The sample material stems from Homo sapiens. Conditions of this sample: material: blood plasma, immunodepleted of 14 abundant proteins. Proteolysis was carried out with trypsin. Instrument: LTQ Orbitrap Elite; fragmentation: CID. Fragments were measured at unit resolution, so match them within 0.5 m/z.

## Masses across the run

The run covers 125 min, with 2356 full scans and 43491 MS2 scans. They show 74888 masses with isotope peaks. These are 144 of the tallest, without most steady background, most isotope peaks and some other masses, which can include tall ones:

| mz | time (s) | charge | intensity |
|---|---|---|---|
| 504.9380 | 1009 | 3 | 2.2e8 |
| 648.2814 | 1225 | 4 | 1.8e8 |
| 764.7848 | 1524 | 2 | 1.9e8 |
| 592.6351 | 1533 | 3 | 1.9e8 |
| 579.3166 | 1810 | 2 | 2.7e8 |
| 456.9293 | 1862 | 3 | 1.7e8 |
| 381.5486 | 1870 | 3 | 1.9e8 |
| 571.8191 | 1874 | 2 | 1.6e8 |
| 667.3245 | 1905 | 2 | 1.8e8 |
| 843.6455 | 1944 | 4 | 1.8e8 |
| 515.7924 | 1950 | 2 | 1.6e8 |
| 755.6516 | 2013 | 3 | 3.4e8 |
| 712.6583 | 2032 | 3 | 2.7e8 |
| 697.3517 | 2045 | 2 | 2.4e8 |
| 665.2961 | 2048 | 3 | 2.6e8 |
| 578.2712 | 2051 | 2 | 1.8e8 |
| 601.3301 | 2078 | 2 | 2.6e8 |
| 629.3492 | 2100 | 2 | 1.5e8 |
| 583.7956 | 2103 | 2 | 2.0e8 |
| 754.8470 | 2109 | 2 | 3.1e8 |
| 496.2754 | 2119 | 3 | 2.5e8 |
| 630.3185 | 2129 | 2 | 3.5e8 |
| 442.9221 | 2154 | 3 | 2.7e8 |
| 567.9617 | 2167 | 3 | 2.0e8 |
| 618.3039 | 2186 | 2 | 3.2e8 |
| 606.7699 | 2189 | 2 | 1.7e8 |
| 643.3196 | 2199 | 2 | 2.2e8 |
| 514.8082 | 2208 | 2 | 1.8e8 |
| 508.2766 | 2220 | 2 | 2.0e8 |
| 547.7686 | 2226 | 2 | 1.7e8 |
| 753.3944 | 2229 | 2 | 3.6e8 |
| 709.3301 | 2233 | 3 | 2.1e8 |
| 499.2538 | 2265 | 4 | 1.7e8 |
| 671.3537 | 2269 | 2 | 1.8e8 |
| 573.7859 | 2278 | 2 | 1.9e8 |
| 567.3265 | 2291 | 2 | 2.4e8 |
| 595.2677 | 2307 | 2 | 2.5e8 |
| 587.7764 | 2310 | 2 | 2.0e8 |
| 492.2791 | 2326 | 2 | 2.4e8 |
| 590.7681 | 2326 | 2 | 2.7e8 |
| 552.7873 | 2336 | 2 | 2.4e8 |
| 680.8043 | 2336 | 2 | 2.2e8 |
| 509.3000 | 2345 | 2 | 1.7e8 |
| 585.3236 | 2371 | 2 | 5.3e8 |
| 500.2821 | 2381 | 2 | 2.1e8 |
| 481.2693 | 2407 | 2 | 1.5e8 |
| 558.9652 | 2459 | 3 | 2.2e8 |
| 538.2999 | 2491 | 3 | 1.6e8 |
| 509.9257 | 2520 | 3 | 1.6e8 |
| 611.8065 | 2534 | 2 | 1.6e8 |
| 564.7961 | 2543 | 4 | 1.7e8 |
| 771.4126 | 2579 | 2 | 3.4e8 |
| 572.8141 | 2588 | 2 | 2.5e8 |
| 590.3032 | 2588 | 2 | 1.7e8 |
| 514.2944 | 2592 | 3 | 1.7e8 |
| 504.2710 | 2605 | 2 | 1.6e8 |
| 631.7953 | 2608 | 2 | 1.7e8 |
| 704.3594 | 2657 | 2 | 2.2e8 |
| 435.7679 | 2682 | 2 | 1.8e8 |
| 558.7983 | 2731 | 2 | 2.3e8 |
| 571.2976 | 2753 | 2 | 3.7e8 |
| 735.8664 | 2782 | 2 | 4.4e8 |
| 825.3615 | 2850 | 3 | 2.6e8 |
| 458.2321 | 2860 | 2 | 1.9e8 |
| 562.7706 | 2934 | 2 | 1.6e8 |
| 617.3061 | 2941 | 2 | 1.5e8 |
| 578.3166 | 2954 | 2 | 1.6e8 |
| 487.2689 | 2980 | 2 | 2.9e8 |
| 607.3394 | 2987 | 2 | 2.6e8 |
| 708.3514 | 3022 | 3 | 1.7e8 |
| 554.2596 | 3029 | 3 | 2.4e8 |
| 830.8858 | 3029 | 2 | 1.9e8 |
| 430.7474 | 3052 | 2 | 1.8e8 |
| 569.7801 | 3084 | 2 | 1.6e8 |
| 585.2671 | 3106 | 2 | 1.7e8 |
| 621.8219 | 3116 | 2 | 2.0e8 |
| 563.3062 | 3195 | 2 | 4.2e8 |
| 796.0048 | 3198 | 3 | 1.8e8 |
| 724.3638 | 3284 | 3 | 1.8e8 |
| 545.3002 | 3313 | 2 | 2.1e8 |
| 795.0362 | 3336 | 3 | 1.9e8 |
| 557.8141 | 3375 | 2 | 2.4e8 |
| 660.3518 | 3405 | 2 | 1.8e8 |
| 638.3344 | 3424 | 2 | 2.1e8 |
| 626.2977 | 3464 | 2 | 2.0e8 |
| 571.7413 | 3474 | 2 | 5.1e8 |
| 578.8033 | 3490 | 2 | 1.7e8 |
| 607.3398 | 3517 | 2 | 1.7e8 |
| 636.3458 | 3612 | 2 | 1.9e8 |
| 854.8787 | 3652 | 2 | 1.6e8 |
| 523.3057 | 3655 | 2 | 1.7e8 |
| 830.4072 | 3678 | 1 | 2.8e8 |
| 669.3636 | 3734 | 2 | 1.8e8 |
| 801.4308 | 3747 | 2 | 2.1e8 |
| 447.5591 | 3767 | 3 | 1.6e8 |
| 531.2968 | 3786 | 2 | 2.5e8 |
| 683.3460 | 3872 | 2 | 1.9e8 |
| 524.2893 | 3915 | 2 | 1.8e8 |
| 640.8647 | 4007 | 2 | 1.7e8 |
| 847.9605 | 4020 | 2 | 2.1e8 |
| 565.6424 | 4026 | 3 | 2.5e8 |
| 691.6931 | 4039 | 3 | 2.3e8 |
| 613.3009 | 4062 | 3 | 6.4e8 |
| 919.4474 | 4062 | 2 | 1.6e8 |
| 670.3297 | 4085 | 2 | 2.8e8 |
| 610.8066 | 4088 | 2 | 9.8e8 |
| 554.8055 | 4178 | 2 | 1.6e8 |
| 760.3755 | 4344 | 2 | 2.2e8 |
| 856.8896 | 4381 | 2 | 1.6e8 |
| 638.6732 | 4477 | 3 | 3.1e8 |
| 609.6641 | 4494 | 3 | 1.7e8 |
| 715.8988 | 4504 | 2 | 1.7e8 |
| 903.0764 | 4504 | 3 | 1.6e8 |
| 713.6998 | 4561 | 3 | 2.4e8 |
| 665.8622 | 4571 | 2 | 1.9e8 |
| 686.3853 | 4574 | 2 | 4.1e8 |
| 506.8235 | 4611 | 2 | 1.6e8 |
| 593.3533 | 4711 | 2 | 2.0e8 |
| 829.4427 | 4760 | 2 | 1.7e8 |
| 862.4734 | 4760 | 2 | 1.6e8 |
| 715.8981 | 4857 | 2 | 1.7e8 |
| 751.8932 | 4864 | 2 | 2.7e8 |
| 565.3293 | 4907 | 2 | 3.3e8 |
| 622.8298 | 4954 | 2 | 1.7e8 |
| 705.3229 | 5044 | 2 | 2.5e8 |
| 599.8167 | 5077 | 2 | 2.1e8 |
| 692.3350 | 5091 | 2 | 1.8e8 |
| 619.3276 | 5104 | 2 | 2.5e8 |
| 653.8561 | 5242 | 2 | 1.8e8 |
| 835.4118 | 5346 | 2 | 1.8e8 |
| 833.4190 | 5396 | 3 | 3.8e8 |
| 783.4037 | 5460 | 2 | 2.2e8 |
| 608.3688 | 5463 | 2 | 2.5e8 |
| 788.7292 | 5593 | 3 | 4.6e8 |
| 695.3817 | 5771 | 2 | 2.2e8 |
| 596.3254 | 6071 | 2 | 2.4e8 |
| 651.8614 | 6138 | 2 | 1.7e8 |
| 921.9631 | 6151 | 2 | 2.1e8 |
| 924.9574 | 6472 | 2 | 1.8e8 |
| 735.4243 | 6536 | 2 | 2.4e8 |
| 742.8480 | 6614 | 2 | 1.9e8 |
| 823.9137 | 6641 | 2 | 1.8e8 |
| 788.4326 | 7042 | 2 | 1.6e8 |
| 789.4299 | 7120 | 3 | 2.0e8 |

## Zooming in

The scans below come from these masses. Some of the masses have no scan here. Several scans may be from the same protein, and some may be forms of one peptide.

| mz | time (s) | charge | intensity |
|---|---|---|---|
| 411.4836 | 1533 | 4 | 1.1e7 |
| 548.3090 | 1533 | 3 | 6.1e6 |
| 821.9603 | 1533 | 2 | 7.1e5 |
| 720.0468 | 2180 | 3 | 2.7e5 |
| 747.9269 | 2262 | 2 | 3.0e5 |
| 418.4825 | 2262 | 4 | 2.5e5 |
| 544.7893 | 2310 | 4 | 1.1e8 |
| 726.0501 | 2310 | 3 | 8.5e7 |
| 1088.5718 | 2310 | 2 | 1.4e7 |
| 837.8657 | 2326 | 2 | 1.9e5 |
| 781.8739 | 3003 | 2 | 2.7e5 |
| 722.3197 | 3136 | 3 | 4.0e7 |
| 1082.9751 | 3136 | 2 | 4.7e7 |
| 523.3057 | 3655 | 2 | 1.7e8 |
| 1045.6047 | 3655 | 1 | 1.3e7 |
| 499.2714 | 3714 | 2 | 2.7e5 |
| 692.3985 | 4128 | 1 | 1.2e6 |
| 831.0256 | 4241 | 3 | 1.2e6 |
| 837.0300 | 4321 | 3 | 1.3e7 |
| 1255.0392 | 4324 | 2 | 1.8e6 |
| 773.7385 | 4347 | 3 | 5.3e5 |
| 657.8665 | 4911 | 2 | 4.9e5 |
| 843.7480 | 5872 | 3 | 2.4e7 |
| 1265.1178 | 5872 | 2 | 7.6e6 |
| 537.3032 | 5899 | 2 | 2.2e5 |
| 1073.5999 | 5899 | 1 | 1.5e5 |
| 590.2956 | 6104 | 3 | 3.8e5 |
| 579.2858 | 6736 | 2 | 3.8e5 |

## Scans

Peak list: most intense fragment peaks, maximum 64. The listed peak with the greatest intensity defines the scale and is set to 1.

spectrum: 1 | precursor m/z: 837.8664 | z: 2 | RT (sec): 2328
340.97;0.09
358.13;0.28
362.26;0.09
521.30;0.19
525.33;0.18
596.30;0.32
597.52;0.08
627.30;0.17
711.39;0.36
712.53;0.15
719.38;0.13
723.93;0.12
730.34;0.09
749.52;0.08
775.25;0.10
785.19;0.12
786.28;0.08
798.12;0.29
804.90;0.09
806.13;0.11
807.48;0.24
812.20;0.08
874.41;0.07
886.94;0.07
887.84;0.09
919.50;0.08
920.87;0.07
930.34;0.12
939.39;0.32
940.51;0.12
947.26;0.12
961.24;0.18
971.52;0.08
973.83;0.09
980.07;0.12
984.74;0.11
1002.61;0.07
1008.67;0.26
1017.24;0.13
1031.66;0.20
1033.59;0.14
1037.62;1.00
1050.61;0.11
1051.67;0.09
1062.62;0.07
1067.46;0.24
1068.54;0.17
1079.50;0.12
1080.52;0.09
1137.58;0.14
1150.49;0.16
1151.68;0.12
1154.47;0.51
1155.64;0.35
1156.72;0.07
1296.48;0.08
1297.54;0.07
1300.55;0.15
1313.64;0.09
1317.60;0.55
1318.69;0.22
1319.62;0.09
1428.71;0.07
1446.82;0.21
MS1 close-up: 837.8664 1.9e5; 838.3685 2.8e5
Ranked matches:
- NNEYSQDLDAYNTK (prob. 99%)
From: Apolipoprotein B-100 (APOB, P04114)
Fragment assignments:
1317.60: y11
1154.47: y10
711.39: y6
1155.64: y10 13C
596.30: y5
939.39: y8
358.13: b3
1067.46: y9
807.48: y7-NH3
1318.69: y11 13C
1446.82: y12
521.30: b4
525.33: y4
1068.54: y9 13C
1150.49: b10
1300.55: y11-NH3
712.53: y6 13C
1137.58: y10-NH3
719.38: b6-NH3
940.51: y8 13C
1079.50: b9
723.93: y12++
1151.68: b10 13C
362.26: y3
1080.52: b9 13C
1313.64: b11
340.97: b3-NH3
1296.48: b11-NH3
1062.62: b9-NH3
1297.54: b11-NH3 13C
1428.71: y12-H2O

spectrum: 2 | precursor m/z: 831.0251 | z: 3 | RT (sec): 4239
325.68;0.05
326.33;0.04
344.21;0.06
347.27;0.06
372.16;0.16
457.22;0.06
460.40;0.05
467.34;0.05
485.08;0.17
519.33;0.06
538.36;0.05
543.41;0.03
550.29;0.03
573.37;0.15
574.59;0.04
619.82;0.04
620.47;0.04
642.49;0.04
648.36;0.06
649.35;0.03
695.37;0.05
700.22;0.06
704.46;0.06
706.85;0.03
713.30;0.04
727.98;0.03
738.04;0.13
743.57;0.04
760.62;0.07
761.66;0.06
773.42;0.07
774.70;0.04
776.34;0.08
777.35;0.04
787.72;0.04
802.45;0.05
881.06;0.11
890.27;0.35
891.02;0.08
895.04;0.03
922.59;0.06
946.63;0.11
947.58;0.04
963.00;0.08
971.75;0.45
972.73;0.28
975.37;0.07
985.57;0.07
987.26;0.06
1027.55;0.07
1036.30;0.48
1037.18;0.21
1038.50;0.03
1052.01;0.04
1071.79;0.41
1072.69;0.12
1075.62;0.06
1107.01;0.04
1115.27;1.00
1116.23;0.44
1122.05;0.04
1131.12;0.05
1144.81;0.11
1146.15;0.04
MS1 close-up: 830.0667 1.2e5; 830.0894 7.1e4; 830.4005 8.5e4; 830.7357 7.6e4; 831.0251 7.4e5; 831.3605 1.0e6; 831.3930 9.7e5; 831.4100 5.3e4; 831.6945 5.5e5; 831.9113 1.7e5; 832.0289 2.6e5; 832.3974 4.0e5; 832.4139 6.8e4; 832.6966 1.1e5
Ranked matches:
- DFSAEYEED(-h2o)GKYEGLQEWEGK (prob. 35%)
- DFSAEYE(-h2o)EDGKYEGLQEWEGK (prob. 25%)
- DFSAEYEE(-h2o)DGKYEGLQEWEGK (prob. 25%)
From: Apolipoprotein B-100 (APOB, P04114)
Fragment assignments for the leading candidate:
1115.27: y19++
1036.30: y17++
971.75: y16++
1071.79: y18++
890.27: y15++
738.04: y19-H2O+++
946.63: y8
1144.81: b19++
881.06: y15-H2O++
776.34: y6
773.42: b13++
519.33: y4
1075.62: y9
987.26: b17++
922.59: b16++
695.37: b6-H2O
947.58: y8 13C
713.30: b6
777.35: y6 13C
550.29: b5

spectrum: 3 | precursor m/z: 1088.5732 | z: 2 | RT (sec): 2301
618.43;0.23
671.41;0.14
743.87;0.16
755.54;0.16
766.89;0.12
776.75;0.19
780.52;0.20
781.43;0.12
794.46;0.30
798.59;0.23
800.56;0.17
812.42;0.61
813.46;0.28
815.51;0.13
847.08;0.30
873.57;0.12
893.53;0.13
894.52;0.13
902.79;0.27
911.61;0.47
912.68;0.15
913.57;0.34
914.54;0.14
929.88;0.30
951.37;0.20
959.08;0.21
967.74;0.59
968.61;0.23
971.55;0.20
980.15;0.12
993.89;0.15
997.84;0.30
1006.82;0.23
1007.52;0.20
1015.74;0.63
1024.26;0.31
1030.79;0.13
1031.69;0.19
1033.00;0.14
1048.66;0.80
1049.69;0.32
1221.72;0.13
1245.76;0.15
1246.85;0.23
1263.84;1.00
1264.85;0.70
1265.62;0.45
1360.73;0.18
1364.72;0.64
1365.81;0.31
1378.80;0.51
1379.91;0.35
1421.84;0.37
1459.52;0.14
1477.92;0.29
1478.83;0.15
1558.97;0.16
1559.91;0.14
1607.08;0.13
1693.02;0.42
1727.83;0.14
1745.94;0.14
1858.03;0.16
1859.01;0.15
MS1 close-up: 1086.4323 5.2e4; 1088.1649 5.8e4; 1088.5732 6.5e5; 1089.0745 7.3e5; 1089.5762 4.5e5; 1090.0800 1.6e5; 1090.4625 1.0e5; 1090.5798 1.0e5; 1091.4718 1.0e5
Ranked matches:
- LEIQSQVDSQHVGHSVLTAK (prob. 99%)
From: Apolipoprotein B-100 (APOB, P04114)
Fragment assignments:
1263.84: y12
1048.66: y10
1264.85: y12 13C
1364.72: b12
1015.74: b19++
812.42: y8
967.74: y18++
1378.80: y13
911.61: y9
1693.02: y16
1421.84: b13
1379.91: y13 13C
913.57: b8
1049.69: y10 13C
1365.81: b12 13C
847.08: y16++
1477.92: y14
813.46: y8 13C
618.43: y6
798.59: b7
780.52: b7-H2O
1360.73: y13-H2O
1558.97: b14
755.54: y7
1858.03: b17
1859.01: b17 13C
1478.83: y14 13C
1245.76: y12-H2O
912.68: y9 13C
1559.91: b14 13C
671.41: a6
1727.83: b16-NH3
914.54: b8 13C
894.52: y9-NH3
893.53: y9-H2O
980.15: b18++

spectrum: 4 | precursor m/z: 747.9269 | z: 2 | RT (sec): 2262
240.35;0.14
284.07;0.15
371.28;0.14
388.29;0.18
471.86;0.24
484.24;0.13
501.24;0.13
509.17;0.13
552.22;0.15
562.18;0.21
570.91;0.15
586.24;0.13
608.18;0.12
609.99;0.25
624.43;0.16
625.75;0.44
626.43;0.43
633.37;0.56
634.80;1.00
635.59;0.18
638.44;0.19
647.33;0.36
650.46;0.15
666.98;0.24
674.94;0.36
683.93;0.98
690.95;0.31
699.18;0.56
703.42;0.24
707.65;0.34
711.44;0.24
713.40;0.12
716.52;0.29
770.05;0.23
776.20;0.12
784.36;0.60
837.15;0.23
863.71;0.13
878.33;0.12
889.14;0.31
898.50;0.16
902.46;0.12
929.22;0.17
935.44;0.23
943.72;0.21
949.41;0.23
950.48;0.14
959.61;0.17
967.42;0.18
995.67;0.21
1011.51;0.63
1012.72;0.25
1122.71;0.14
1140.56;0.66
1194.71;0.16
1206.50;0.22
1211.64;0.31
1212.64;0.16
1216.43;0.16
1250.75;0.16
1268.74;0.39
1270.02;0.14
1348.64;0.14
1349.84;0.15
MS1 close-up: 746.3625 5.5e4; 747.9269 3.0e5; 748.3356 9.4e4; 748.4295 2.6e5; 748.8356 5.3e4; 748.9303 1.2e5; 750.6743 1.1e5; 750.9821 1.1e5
Ranked matches:
- LLKENLC(cam)LNLHK (prob. 99%)
From: Apolipoprotein B-100 (APOB, P04114)
Fragment assignments:
634.80: y10++
1140.56: y9
1011.51: y8
784.36: y6
1268.74: y10
674.94: b11++
1211.64: b10
711.44: b6
967.42: b8-NH3
1212.64: b10 13C
1194.71: b10-NH3
624.43: y5
284.07: y2
570.91: y9++
1348.64: b11
484.24: b4

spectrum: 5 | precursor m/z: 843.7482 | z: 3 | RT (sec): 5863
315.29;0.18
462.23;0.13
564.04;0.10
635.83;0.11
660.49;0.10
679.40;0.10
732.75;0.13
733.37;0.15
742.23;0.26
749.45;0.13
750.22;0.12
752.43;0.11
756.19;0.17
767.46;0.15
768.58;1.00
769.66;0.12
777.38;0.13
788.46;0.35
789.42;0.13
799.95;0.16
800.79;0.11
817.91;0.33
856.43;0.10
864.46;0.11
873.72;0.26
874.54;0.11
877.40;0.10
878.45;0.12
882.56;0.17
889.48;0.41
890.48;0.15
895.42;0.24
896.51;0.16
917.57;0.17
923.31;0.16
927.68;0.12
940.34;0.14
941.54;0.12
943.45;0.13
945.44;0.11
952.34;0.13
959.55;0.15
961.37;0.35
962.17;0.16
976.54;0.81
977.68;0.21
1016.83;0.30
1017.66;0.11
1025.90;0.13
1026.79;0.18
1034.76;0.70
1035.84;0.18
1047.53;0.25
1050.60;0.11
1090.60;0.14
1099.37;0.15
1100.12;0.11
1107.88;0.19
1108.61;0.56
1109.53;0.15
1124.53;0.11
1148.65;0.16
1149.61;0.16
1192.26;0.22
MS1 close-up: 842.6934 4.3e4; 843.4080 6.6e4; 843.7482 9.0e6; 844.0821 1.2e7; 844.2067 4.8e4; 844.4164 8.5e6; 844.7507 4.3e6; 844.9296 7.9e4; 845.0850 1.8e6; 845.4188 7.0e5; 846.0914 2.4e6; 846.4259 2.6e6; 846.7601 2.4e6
Ranked matches:
- NSLFFSAQPFEITASTNNEGNLK (prob. 99%)
From: Apolipoprotein B-100 (APOB, P04114)
Fragment assignments:
768.58: b14-H2O++
976.54: y9
1034.76: y19++
889.48: y8
788.46: y7
961.37: y18++
817.91: y15++
1047.53: y10
895.42: b8
1192.26: b22++
977.68: y9 13C
315.29: b3
917.57: y17++
896.51: b8 13C
1148.65: y11
767.46: b7
890.48: y8 13C
749.45: b7-H2O
462.23: b4
789.42: y7 13C
777.38: b14++
878.45: b8-NH3
679.40: b6-NH3

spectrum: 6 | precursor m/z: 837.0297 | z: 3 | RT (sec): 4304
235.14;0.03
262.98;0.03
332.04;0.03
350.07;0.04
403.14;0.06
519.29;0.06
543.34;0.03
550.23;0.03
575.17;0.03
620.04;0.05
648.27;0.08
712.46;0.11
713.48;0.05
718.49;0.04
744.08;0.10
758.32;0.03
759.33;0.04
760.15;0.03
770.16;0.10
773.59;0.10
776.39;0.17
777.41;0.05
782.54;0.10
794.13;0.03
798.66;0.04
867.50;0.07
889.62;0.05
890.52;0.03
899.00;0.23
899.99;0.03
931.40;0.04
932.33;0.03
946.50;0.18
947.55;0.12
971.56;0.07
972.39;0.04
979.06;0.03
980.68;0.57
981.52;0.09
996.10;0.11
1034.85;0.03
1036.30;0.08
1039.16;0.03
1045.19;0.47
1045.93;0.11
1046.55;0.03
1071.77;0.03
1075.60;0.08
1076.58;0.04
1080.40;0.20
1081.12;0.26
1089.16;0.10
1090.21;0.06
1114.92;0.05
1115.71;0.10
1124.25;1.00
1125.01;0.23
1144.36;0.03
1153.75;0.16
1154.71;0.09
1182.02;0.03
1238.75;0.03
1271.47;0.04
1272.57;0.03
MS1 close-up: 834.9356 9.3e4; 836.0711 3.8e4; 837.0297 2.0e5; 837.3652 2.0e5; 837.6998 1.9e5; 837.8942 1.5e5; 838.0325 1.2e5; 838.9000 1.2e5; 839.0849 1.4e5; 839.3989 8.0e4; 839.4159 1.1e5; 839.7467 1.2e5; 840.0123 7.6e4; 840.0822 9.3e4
Ranked matches:
- DFSAEYEEDGKYEGLQEWEGK (prob. 99%)
From: Apolipoprotein B-100 (APOB, P04114)
Fragment assignments:
1124.25: y19++
980.68: y16++
1045.19: y17++
899.00: y15++
946.50: y8
776.39: y6
1153.75: b19++
947.55: y8 13C
712.46: y12++
996.10: b17++
1089.16: b18++
770.16: y13++
773.59: b13-H2O++
782.54: b13++
648.27: y5
1075.60: y9
867.50: b15++
403.14: b4-H2O
519.29: y4
777.41: y6 13C
620.04: y10++
889.62: y7
350.07: b3
759.33: y6-NH3
931.40: b16++
1271.47: b11
1076.58: y9 13C
550.23: b5
1182.02: b20++
1238.75: y10
890.52: y7 13C
262.98: b2
1272.57: b11 13C
758.32: y6-H2O
235.14: a2

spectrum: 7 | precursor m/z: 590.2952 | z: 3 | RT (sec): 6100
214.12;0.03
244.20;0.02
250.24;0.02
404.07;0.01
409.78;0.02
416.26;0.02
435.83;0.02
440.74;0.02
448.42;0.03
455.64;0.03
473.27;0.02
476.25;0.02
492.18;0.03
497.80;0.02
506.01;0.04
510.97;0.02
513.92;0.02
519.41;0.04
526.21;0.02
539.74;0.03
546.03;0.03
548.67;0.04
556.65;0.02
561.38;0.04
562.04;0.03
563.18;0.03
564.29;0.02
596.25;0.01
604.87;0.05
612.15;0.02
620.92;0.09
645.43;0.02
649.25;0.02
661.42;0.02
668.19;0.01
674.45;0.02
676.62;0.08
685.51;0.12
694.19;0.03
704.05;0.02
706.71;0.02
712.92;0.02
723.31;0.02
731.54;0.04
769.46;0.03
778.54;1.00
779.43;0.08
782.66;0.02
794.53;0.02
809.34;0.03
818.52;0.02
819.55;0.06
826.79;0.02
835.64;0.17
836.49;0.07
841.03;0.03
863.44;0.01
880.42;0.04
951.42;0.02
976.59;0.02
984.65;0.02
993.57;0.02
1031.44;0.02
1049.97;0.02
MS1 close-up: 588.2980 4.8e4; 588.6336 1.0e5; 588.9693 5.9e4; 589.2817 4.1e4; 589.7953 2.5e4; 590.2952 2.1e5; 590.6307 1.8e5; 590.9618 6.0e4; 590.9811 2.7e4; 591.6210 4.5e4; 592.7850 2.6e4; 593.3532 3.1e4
Ranked matches:
- VNWEEEAASGLLTSLK + a sodium ion in place of a proton (+21.982 Da) (site open) (prob. 90%)
From: Apolipoprotein B-100 (APOB, P04114)
Fragment assignments:
778.54: y14++
835.64: y15++
685.51: y13++
620.92: y12++
676.62: y13-H2O++
604.87: b11++
561.38: y5
731.54: y7
880.42: b7
448.42: y4
214.12: b2
809.34: b6
818.52: y8
951.42: b8

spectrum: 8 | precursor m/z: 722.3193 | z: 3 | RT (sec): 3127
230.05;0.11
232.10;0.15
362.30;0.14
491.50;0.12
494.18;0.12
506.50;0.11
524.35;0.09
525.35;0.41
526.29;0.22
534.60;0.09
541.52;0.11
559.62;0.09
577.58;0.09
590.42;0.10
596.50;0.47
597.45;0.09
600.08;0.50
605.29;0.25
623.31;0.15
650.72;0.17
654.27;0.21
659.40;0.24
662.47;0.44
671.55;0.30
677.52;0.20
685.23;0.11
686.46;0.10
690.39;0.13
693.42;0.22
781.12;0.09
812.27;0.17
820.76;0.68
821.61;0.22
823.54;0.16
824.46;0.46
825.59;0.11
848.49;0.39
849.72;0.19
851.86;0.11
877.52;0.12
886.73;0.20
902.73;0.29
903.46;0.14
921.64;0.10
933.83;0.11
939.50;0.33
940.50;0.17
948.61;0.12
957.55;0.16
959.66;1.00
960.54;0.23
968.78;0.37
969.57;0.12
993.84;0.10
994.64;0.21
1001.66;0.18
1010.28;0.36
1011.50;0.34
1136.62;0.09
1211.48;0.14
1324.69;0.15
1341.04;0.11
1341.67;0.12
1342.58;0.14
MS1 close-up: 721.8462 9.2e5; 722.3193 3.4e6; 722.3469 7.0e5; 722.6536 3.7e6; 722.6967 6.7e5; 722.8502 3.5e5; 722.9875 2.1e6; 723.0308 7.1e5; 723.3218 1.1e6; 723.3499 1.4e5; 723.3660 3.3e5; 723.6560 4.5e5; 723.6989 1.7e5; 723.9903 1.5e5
Against scan 1, this peptide measures about 490.22 Da heavier. The peaks in common include that scan's y3, y4, y5 and y8. Shifted by that mass, divided by the ion's charge: that scan's b3 to 848.49 (b7 here), y12++ to 968.78 (y16++ here).
Ranked matches:
- TQFNNNEYSQDLDAYNTK (prob. 99%)
From: Apolipoprotein B-100 (APOB, P04114)
Fragment assignments:
959.66: b16++
820.76: b14++
596.50: y5
824.46: y7
662.47: b11-H2O++
525.35: y4
848.49: b7
968.78: y16++
1010.28: b17++
939.50: y8
671.55: b11++
902.73: b15++
659.40: y11++
693.42: y6-H2O
940.50: y8 13C
362.30: y3
1341.67: b11
825.59: y7 13C
1136.62: y10-H2O
597.45: y5 13C
534.60: y9++
781.12: y13++

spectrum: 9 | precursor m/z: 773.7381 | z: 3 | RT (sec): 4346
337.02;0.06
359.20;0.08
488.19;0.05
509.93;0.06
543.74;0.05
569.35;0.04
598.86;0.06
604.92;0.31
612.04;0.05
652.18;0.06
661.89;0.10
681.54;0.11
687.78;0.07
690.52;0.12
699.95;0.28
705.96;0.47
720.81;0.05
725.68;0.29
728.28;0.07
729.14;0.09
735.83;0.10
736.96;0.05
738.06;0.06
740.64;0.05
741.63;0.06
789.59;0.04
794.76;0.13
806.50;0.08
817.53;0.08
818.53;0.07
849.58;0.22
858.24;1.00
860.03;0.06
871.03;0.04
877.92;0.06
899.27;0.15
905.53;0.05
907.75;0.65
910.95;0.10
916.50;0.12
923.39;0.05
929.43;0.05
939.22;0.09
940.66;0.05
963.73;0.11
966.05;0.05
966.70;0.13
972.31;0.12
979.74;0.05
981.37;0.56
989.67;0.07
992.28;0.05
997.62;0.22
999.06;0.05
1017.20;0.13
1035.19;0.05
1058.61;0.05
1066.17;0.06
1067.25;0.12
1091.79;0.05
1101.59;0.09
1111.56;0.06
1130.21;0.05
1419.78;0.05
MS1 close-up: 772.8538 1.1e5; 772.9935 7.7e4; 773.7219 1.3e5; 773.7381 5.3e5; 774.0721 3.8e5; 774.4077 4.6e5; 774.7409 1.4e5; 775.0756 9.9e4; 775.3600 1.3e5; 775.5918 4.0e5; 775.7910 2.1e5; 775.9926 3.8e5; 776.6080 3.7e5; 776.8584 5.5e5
Ranked matches:
- VSTAFVYTKNPNGYSFSIPVK (prob. 99%)
From: Apolipoprotein B-100 (APOB, P04114)
Fragment assignments:
858.24: y15++
907.75: y16++
981.37: y17++
705.96: y19-H2O+++
604.92: y11++ or b11++
997.62: y9 or b9
1067.25: y19++
972.31: y17-H2O++
690.52: y6 or b13++
681.54: b13-H2O++
661.89: y12++ or b12++
1101.59: y20-H2O++
359.20: b4
806.50: b15-H2O++
940.66: y8

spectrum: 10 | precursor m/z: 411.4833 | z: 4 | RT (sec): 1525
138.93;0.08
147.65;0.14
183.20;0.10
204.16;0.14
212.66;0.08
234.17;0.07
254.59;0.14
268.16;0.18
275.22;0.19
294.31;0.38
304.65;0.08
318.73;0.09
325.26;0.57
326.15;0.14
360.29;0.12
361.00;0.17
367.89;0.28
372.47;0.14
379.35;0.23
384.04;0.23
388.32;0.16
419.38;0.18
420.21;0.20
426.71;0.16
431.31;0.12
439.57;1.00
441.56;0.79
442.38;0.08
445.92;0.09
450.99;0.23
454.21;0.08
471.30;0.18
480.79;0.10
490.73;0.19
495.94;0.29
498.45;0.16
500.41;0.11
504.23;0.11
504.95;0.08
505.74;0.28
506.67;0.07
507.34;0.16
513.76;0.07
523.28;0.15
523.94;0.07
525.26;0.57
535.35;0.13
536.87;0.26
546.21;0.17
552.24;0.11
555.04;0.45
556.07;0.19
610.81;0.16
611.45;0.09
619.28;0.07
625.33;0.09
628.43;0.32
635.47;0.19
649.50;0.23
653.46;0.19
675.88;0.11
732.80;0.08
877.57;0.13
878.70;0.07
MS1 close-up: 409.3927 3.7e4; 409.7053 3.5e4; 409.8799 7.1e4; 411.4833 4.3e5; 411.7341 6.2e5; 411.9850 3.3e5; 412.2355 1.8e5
Ranked matches:
- RHIQNIDIQHLAGK (prob. 99%)
From: Apolipoprotein B-100 (APOB, P04114)
Fragment assignments:
439.57: b7++
441.56: y8++
525.26: y5
325.26: b5++
555.04: y10++
294.31: b2
628.43: b10++
495.94: b8++
379.35: a3
384.04: y7++
649.50: b5
635.47: y6-H2O
275.22: y3
653.46: y6
388.32: y4
507.34: y5-H2O or a4
147.65: b2++
204.16: y2
877.57: b7
535.35: b4
878.70: b7 13C

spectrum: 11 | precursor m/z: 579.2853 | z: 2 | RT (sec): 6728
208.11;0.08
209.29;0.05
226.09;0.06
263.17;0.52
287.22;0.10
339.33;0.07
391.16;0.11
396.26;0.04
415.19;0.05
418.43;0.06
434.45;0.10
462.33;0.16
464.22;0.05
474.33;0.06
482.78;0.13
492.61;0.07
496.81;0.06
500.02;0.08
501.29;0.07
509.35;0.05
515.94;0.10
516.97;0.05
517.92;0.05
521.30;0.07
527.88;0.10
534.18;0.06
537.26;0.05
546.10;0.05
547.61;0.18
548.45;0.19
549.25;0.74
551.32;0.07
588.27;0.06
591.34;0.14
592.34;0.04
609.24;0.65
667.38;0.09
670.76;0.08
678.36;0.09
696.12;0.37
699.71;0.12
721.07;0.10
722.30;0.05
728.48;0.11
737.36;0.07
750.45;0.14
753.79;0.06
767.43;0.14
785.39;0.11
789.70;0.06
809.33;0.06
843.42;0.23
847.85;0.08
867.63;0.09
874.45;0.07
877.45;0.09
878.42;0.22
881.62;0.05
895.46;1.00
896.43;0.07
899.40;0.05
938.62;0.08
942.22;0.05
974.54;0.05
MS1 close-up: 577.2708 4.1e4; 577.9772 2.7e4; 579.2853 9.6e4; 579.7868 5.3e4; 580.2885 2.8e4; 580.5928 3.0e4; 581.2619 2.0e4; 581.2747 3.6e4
Ranked matches:
- NSLFFSAQPF (prob. 99%)
From: Apolipoprotein B-100 (APOB, P04114)
Fragment assignments:
895.46: b8
549.25: y5
609.24: b5
263.17: y2
696.12: y6
843.42: y7
878.42: b8-NH3
462.33: y4 or b4
750.45: b7-NH3
591.34: b5-H2O
767.43: b7
391.16: y3
287.22: a3
678.36: b6-H2O or y6-H2O
877.45: b8-H2O
938.62: y8-H2O
896.43: b8 13C
974.54: b9-H2O

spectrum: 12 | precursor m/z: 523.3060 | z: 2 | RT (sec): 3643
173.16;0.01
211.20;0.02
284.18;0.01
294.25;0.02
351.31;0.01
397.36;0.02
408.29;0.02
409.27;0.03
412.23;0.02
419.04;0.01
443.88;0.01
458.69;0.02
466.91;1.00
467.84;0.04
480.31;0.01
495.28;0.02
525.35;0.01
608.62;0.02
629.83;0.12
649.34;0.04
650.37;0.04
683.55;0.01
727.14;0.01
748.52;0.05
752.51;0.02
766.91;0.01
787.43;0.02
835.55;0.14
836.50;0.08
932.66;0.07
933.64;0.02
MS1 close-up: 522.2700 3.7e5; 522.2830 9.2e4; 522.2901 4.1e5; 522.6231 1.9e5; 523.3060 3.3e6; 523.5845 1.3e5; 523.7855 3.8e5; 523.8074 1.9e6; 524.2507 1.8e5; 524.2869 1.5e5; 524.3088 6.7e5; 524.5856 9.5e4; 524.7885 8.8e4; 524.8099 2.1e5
Ranked matches:
- IPSVQINFK (prob. 99%)
From: Apolipoprotein B-100 (APOB, P04114)
Fragment assignments:
466.91: y8++
835.55: y7
836.50: y7 13C
932.66: y8
748.52: y6
649.34: y5
409.27: y7-H2O++
933.64: y8 13C
211.20: b2
294.25: y2
397.36: b4
752.51: b7
408.29: y3
525.35: b5

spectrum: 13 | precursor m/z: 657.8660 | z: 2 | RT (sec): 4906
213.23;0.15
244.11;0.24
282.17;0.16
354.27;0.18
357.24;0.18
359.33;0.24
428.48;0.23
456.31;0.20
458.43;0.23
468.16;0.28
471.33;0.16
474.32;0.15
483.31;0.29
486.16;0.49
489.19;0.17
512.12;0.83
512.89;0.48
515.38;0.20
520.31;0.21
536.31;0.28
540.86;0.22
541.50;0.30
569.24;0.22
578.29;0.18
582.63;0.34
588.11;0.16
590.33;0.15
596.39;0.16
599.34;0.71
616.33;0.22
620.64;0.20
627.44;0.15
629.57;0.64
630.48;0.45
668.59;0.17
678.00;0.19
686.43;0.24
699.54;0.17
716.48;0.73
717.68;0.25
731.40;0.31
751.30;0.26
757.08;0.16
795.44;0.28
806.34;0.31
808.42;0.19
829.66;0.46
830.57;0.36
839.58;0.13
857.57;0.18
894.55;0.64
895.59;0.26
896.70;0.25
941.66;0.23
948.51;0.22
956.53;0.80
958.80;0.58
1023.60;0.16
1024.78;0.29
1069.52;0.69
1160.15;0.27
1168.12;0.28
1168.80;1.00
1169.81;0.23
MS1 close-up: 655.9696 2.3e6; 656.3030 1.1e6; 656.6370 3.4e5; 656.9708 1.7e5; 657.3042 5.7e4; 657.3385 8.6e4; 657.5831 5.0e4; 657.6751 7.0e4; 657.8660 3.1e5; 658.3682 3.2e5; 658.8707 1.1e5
Ranked matches:
- (fo)-NTLELSNGVIVK (prob. 90%)
From: Apolipoprotein B-100 (APOB, P04114)
Fragment assignments:
1168.80: b11
956.53: b9
716.48: y7
599.34: b5
1069.52: b10
629.57: y6
958.80: y9
486.16: b4
829.66: y8
468.16: b4-H2O
686.43: b6
244.11: b2
359.33: y3
458.43: y4
1169.81: b11 13C
941.66: y9-NH3
515.38: y5
357.24: b3
857.57: b8
699.54: y7-NH3
839.58: b8-H2O

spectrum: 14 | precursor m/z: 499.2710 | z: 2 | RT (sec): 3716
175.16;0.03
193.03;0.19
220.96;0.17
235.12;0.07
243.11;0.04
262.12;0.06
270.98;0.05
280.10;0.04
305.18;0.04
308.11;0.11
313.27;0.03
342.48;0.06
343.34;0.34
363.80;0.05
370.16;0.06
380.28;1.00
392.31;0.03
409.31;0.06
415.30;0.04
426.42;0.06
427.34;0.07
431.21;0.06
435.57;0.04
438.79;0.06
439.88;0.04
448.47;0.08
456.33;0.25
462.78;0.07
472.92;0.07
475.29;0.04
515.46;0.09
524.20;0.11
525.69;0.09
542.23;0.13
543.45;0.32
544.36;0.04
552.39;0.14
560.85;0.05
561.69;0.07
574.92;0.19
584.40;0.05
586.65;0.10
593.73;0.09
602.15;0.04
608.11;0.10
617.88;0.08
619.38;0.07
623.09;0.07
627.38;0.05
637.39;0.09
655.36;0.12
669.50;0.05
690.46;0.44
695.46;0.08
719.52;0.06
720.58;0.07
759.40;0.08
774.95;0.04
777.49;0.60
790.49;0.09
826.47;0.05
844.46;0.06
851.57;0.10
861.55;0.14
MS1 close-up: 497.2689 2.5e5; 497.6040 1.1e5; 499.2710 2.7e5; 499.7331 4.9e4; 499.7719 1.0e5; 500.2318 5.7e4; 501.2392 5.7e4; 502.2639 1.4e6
Ranked matches:
- GYSFSIPVK (prob. 99%)
From: Apolipoprotein B-100 (APOB, P04114)
Fragment assignments:
380.28: y7-H2O++
777.49: y7
690.46: y6
343.34: y3
543.45: y5
456.33: y4
193.03: a2
542.23: b5
655.36: b6
524.20: b5-H2O
308.11: b3
851.57: b8
637.39: b6-H2O
759.40: y7-H2O
627.38: a6
280.10: a3
544.36: y5 13C

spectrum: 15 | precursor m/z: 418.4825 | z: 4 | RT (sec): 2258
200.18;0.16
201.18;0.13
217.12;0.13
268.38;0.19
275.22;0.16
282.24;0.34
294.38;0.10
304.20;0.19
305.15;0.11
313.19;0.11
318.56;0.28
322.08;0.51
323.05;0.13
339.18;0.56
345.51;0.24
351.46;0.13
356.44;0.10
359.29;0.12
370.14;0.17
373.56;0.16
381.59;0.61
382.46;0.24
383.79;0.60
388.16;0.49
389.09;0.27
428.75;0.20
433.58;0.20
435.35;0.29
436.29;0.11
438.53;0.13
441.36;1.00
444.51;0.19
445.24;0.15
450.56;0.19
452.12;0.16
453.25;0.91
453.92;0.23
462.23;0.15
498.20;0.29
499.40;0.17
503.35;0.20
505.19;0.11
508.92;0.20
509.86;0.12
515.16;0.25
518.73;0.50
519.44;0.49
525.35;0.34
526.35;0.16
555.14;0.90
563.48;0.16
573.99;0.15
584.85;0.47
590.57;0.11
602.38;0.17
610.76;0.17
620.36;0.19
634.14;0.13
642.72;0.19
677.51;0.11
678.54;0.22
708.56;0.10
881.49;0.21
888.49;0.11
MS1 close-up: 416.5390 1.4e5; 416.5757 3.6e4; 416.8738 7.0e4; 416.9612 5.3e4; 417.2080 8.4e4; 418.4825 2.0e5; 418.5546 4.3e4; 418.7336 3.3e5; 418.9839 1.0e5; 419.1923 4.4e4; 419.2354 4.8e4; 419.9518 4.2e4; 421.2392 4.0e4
Relative to scan 10, the neutral mass is about 28.00 Da heavier. Recurring here: scan 10's y3, y4, y5, y7++, y8++ and y10++. Moved by the same mass, divided by the ion's charge: that scan's b2 to 322.08, b5++ to 339.18, b7++ to 453.25.
Ranked matches:
- (fo)-RHIQNIDIQHLAGK (prob. 80%)
From: Apolipoprotein B-100 (APOB, P04114), if the peptide is right
Fragment assignments:
441.36: y8++
453.25: b7++
555.14: y10++
383.79: y7++
339.18: b5++
322.08: b2
388.16: y4
525.35: y5
282.24: b4++
435.35: b3
881.49: y8
304.20: b2-H2O
275.22: y3
573.99: b9++
436.29: b3 13C

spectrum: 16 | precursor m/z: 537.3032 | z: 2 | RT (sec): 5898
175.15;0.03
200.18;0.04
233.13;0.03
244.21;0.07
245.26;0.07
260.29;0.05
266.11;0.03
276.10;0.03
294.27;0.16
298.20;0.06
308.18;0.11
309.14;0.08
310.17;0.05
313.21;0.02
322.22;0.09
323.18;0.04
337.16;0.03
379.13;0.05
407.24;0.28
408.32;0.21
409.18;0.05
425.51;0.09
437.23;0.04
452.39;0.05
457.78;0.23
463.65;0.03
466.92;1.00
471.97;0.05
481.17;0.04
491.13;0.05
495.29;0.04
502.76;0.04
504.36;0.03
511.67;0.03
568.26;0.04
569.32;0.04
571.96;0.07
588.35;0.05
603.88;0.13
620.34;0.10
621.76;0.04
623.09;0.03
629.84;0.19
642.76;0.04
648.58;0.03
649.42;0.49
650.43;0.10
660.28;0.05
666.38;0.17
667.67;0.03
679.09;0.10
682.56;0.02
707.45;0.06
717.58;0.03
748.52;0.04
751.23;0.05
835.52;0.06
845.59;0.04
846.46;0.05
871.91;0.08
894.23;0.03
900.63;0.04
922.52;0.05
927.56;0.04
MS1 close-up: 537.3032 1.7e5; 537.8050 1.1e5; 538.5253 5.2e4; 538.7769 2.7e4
Against scan 12, the neutral mass is about 27.99 Da heavier. Shared peaks include scan 12's y2, y3, y5, y6, y7 and y8++.
Ranked matches:
- (fo)-IPSVQINFK (prob. 90%)
From: Apolipoprotein B-100 (APOB, P04114)
Fragment assignments:
466.92: y8++
649.42: y5
407.24: b4-H2O
457.78: y8-H2O++
408.32: y3
666.38: b6
294.27: y2
308.18: b3-H2O
650.43: y5 13C
835.52: y7
298.20: a3
409.18: y3 13C
927.56: b8
748.52: y6
504.36: y4-NH3

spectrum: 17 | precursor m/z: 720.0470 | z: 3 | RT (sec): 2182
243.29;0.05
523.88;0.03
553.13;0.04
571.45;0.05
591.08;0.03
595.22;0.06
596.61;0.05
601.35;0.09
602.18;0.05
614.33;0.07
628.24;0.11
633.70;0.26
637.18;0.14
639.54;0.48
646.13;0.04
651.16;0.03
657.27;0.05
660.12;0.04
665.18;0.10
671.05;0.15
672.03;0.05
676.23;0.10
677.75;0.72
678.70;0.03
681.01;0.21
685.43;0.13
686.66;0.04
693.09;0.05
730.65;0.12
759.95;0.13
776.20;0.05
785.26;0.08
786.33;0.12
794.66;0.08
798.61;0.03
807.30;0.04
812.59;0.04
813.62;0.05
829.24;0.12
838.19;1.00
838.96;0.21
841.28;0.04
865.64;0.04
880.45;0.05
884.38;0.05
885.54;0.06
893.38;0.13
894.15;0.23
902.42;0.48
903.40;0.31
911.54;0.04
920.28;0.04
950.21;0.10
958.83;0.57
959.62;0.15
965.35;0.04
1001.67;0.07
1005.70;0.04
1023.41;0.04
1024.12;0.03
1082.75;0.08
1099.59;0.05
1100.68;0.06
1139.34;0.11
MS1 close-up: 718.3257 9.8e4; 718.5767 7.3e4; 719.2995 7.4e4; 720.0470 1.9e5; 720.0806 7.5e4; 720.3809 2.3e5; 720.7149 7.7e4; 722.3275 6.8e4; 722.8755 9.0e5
Relative to scan 3, the neutral mass is about 18.01 Da lighter. Recurring here: that scan's b7, y8 and y9. Moved by the same mass, divided by the ion's charge: that scan's y16++ to 838.19, y18++ to 958.83.
Ranked matches:
- LEIQSQVD(-h2o)SQHVGHSVLTAK (prob. 50%)
- LEIQSQVDS(-h2o)QHVGHSVLTAK (prob. 25%)
- LEIQSQVDSQHVGHS(-h2o)VLTAK (prob. 5%)
From: Apolipoprotein B-100 (APOB, P04114), if the peptide is right
Fragment assignments for the leading candidate:
838.19: y16++
958.83: y18++
902.42: y17++
639.54: y18+++
681.01: y13++
730.65: y14++
665.18: b12-H2O++ or b12-NH3++
601.35: y6-NH3
571.45: b5
812.59: y8
911.54: y9
798.61: b7

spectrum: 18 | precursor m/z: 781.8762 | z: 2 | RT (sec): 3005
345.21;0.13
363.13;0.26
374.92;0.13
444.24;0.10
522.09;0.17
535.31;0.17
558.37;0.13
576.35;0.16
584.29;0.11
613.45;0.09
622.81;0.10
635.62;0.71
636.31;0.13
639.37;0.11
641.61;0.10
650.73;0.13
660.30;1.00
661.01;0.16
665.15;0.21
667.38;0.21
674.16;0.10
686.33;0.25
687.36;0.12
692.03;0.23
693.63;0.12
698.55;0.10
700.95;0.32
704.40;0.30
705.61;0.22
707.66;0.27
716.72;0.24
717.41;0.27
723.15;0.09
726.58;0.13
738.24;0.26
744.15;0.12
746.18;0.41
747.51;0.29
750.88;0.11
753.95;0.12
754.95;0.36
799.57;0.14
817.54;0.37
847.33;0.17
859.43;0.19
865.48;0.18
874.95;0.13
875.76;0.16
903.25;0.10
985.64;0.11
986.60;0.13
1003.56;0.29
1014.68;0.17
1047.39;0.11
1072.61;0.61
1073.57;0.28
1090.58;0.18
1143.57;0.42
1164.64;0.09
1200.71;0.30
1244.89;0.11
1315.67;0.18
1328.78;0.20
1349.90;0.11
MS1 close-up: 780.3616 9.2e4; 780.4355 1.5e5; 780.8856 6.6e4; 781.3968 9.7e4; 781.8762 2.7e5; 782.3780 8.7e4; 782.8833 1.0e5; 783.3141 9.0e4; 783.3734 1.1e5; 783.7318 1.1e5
Ranked matches: no confident match

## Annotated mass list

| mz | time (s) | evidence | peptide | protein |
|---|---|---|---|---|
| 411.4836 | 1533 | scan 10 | RHIQNIDIQHLAGK | APOB |
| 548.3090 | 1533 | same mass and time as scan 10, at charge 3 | RHIQNIDIQHLAGK | APOB |
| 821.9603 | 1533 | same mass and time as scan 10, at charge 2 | RHIQNIDIQHLAGK | APOB |
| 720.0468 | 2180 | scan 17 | LEIQSQVD(-h2o)SQHVGHSVLTAK (uncertain) | APOB, if the peptide is right |
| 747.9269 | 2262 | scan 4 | LLKENLC(cam)LNLHK | APOB |
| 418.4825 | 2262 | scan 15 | (fo)-RHIQNIDIQHLAGK (uncertain) | APOB, if the peptide is right |
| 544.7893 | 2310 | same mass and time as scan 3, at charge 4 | LEIQSQVDSQHVGHSVLTAK | APOB |
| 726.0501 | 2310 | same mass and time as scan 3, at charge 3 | LEIQSQVDSQHVGHSVLTAK | APOB |
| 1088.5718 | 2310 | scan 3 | LEIQSQVDSQHVGHSVLTAK | APOB |
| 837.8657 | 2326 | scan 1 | NNEYSQDLDAYNTK | APOB |
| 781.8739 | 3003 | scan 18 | no label | - |
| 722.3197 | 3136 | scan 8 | TQFNNNEYSQDLDAYNTK | APOB |
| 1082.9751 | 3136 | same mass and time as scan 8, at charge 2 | TQFNNNEYSQDLDAYNTK | APOB |
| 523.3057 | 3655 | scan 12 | IPSVQINFK | APOB |
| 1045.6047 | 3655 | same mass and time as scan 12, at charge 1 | IPSVQINFK | APOB |
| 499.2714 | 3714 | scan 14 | GYSFSIPVK | APOB |
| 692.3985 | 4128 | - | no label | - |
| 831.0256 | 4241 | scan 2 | DFSAEYEED(-h2o)GKYEGLQEWEGK (site uncertain) | APOB |
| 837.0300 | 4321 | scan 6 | DFSAEYEEDGKYEGLQEWEGK | APOB |
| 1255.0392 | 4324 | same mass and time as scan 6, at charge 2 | DFSAEYEEDGKYEGLQEWEGK | APOB |
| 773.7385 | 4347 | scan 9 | VSTAFVYTKNPNGYSFSIPVK | APOB |
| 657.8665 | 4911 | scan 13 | (fo)-NTLELSNGVIVK | APOB |
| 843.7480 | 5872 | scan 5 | NSLFFSAQPFEITASTNNEGNLK | APOB |
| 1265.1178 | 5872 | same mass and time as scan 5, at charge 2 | NSLFFSAQPFEITASTNNEGNLK | APOB |
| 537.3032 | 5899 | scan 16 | (fo)-IPSVQINFK | APOB |
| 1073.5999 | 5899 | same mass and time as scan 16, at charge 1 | (fo)-IPSVQINFK | APOB |
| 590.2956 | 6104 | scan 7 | VNWEEEAASGLLTSLK with a sodium ion in place of a proton (+21.982 Da) (unlocalised) | APOB |
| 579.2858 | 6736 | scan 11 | NSLFFSAQPF | APOB |

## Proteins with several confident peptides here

- Scans 1, 2, 3, 4, 5, 6, 7, 8, 9, 10, 11, 12, 13, 14 and 16: 13 peptides of Apolipoprotein B-100 (APOB, P04114). These scans cover residues 1985-2002, 2271-2284, 2626-2634, 2865-2876, 2986-3005, 3035-3057, 3704-3724, 3953-3973, 4056-4071 and 4347-4358 of its 4563 residues. Scans 15 and 17 may belong here too.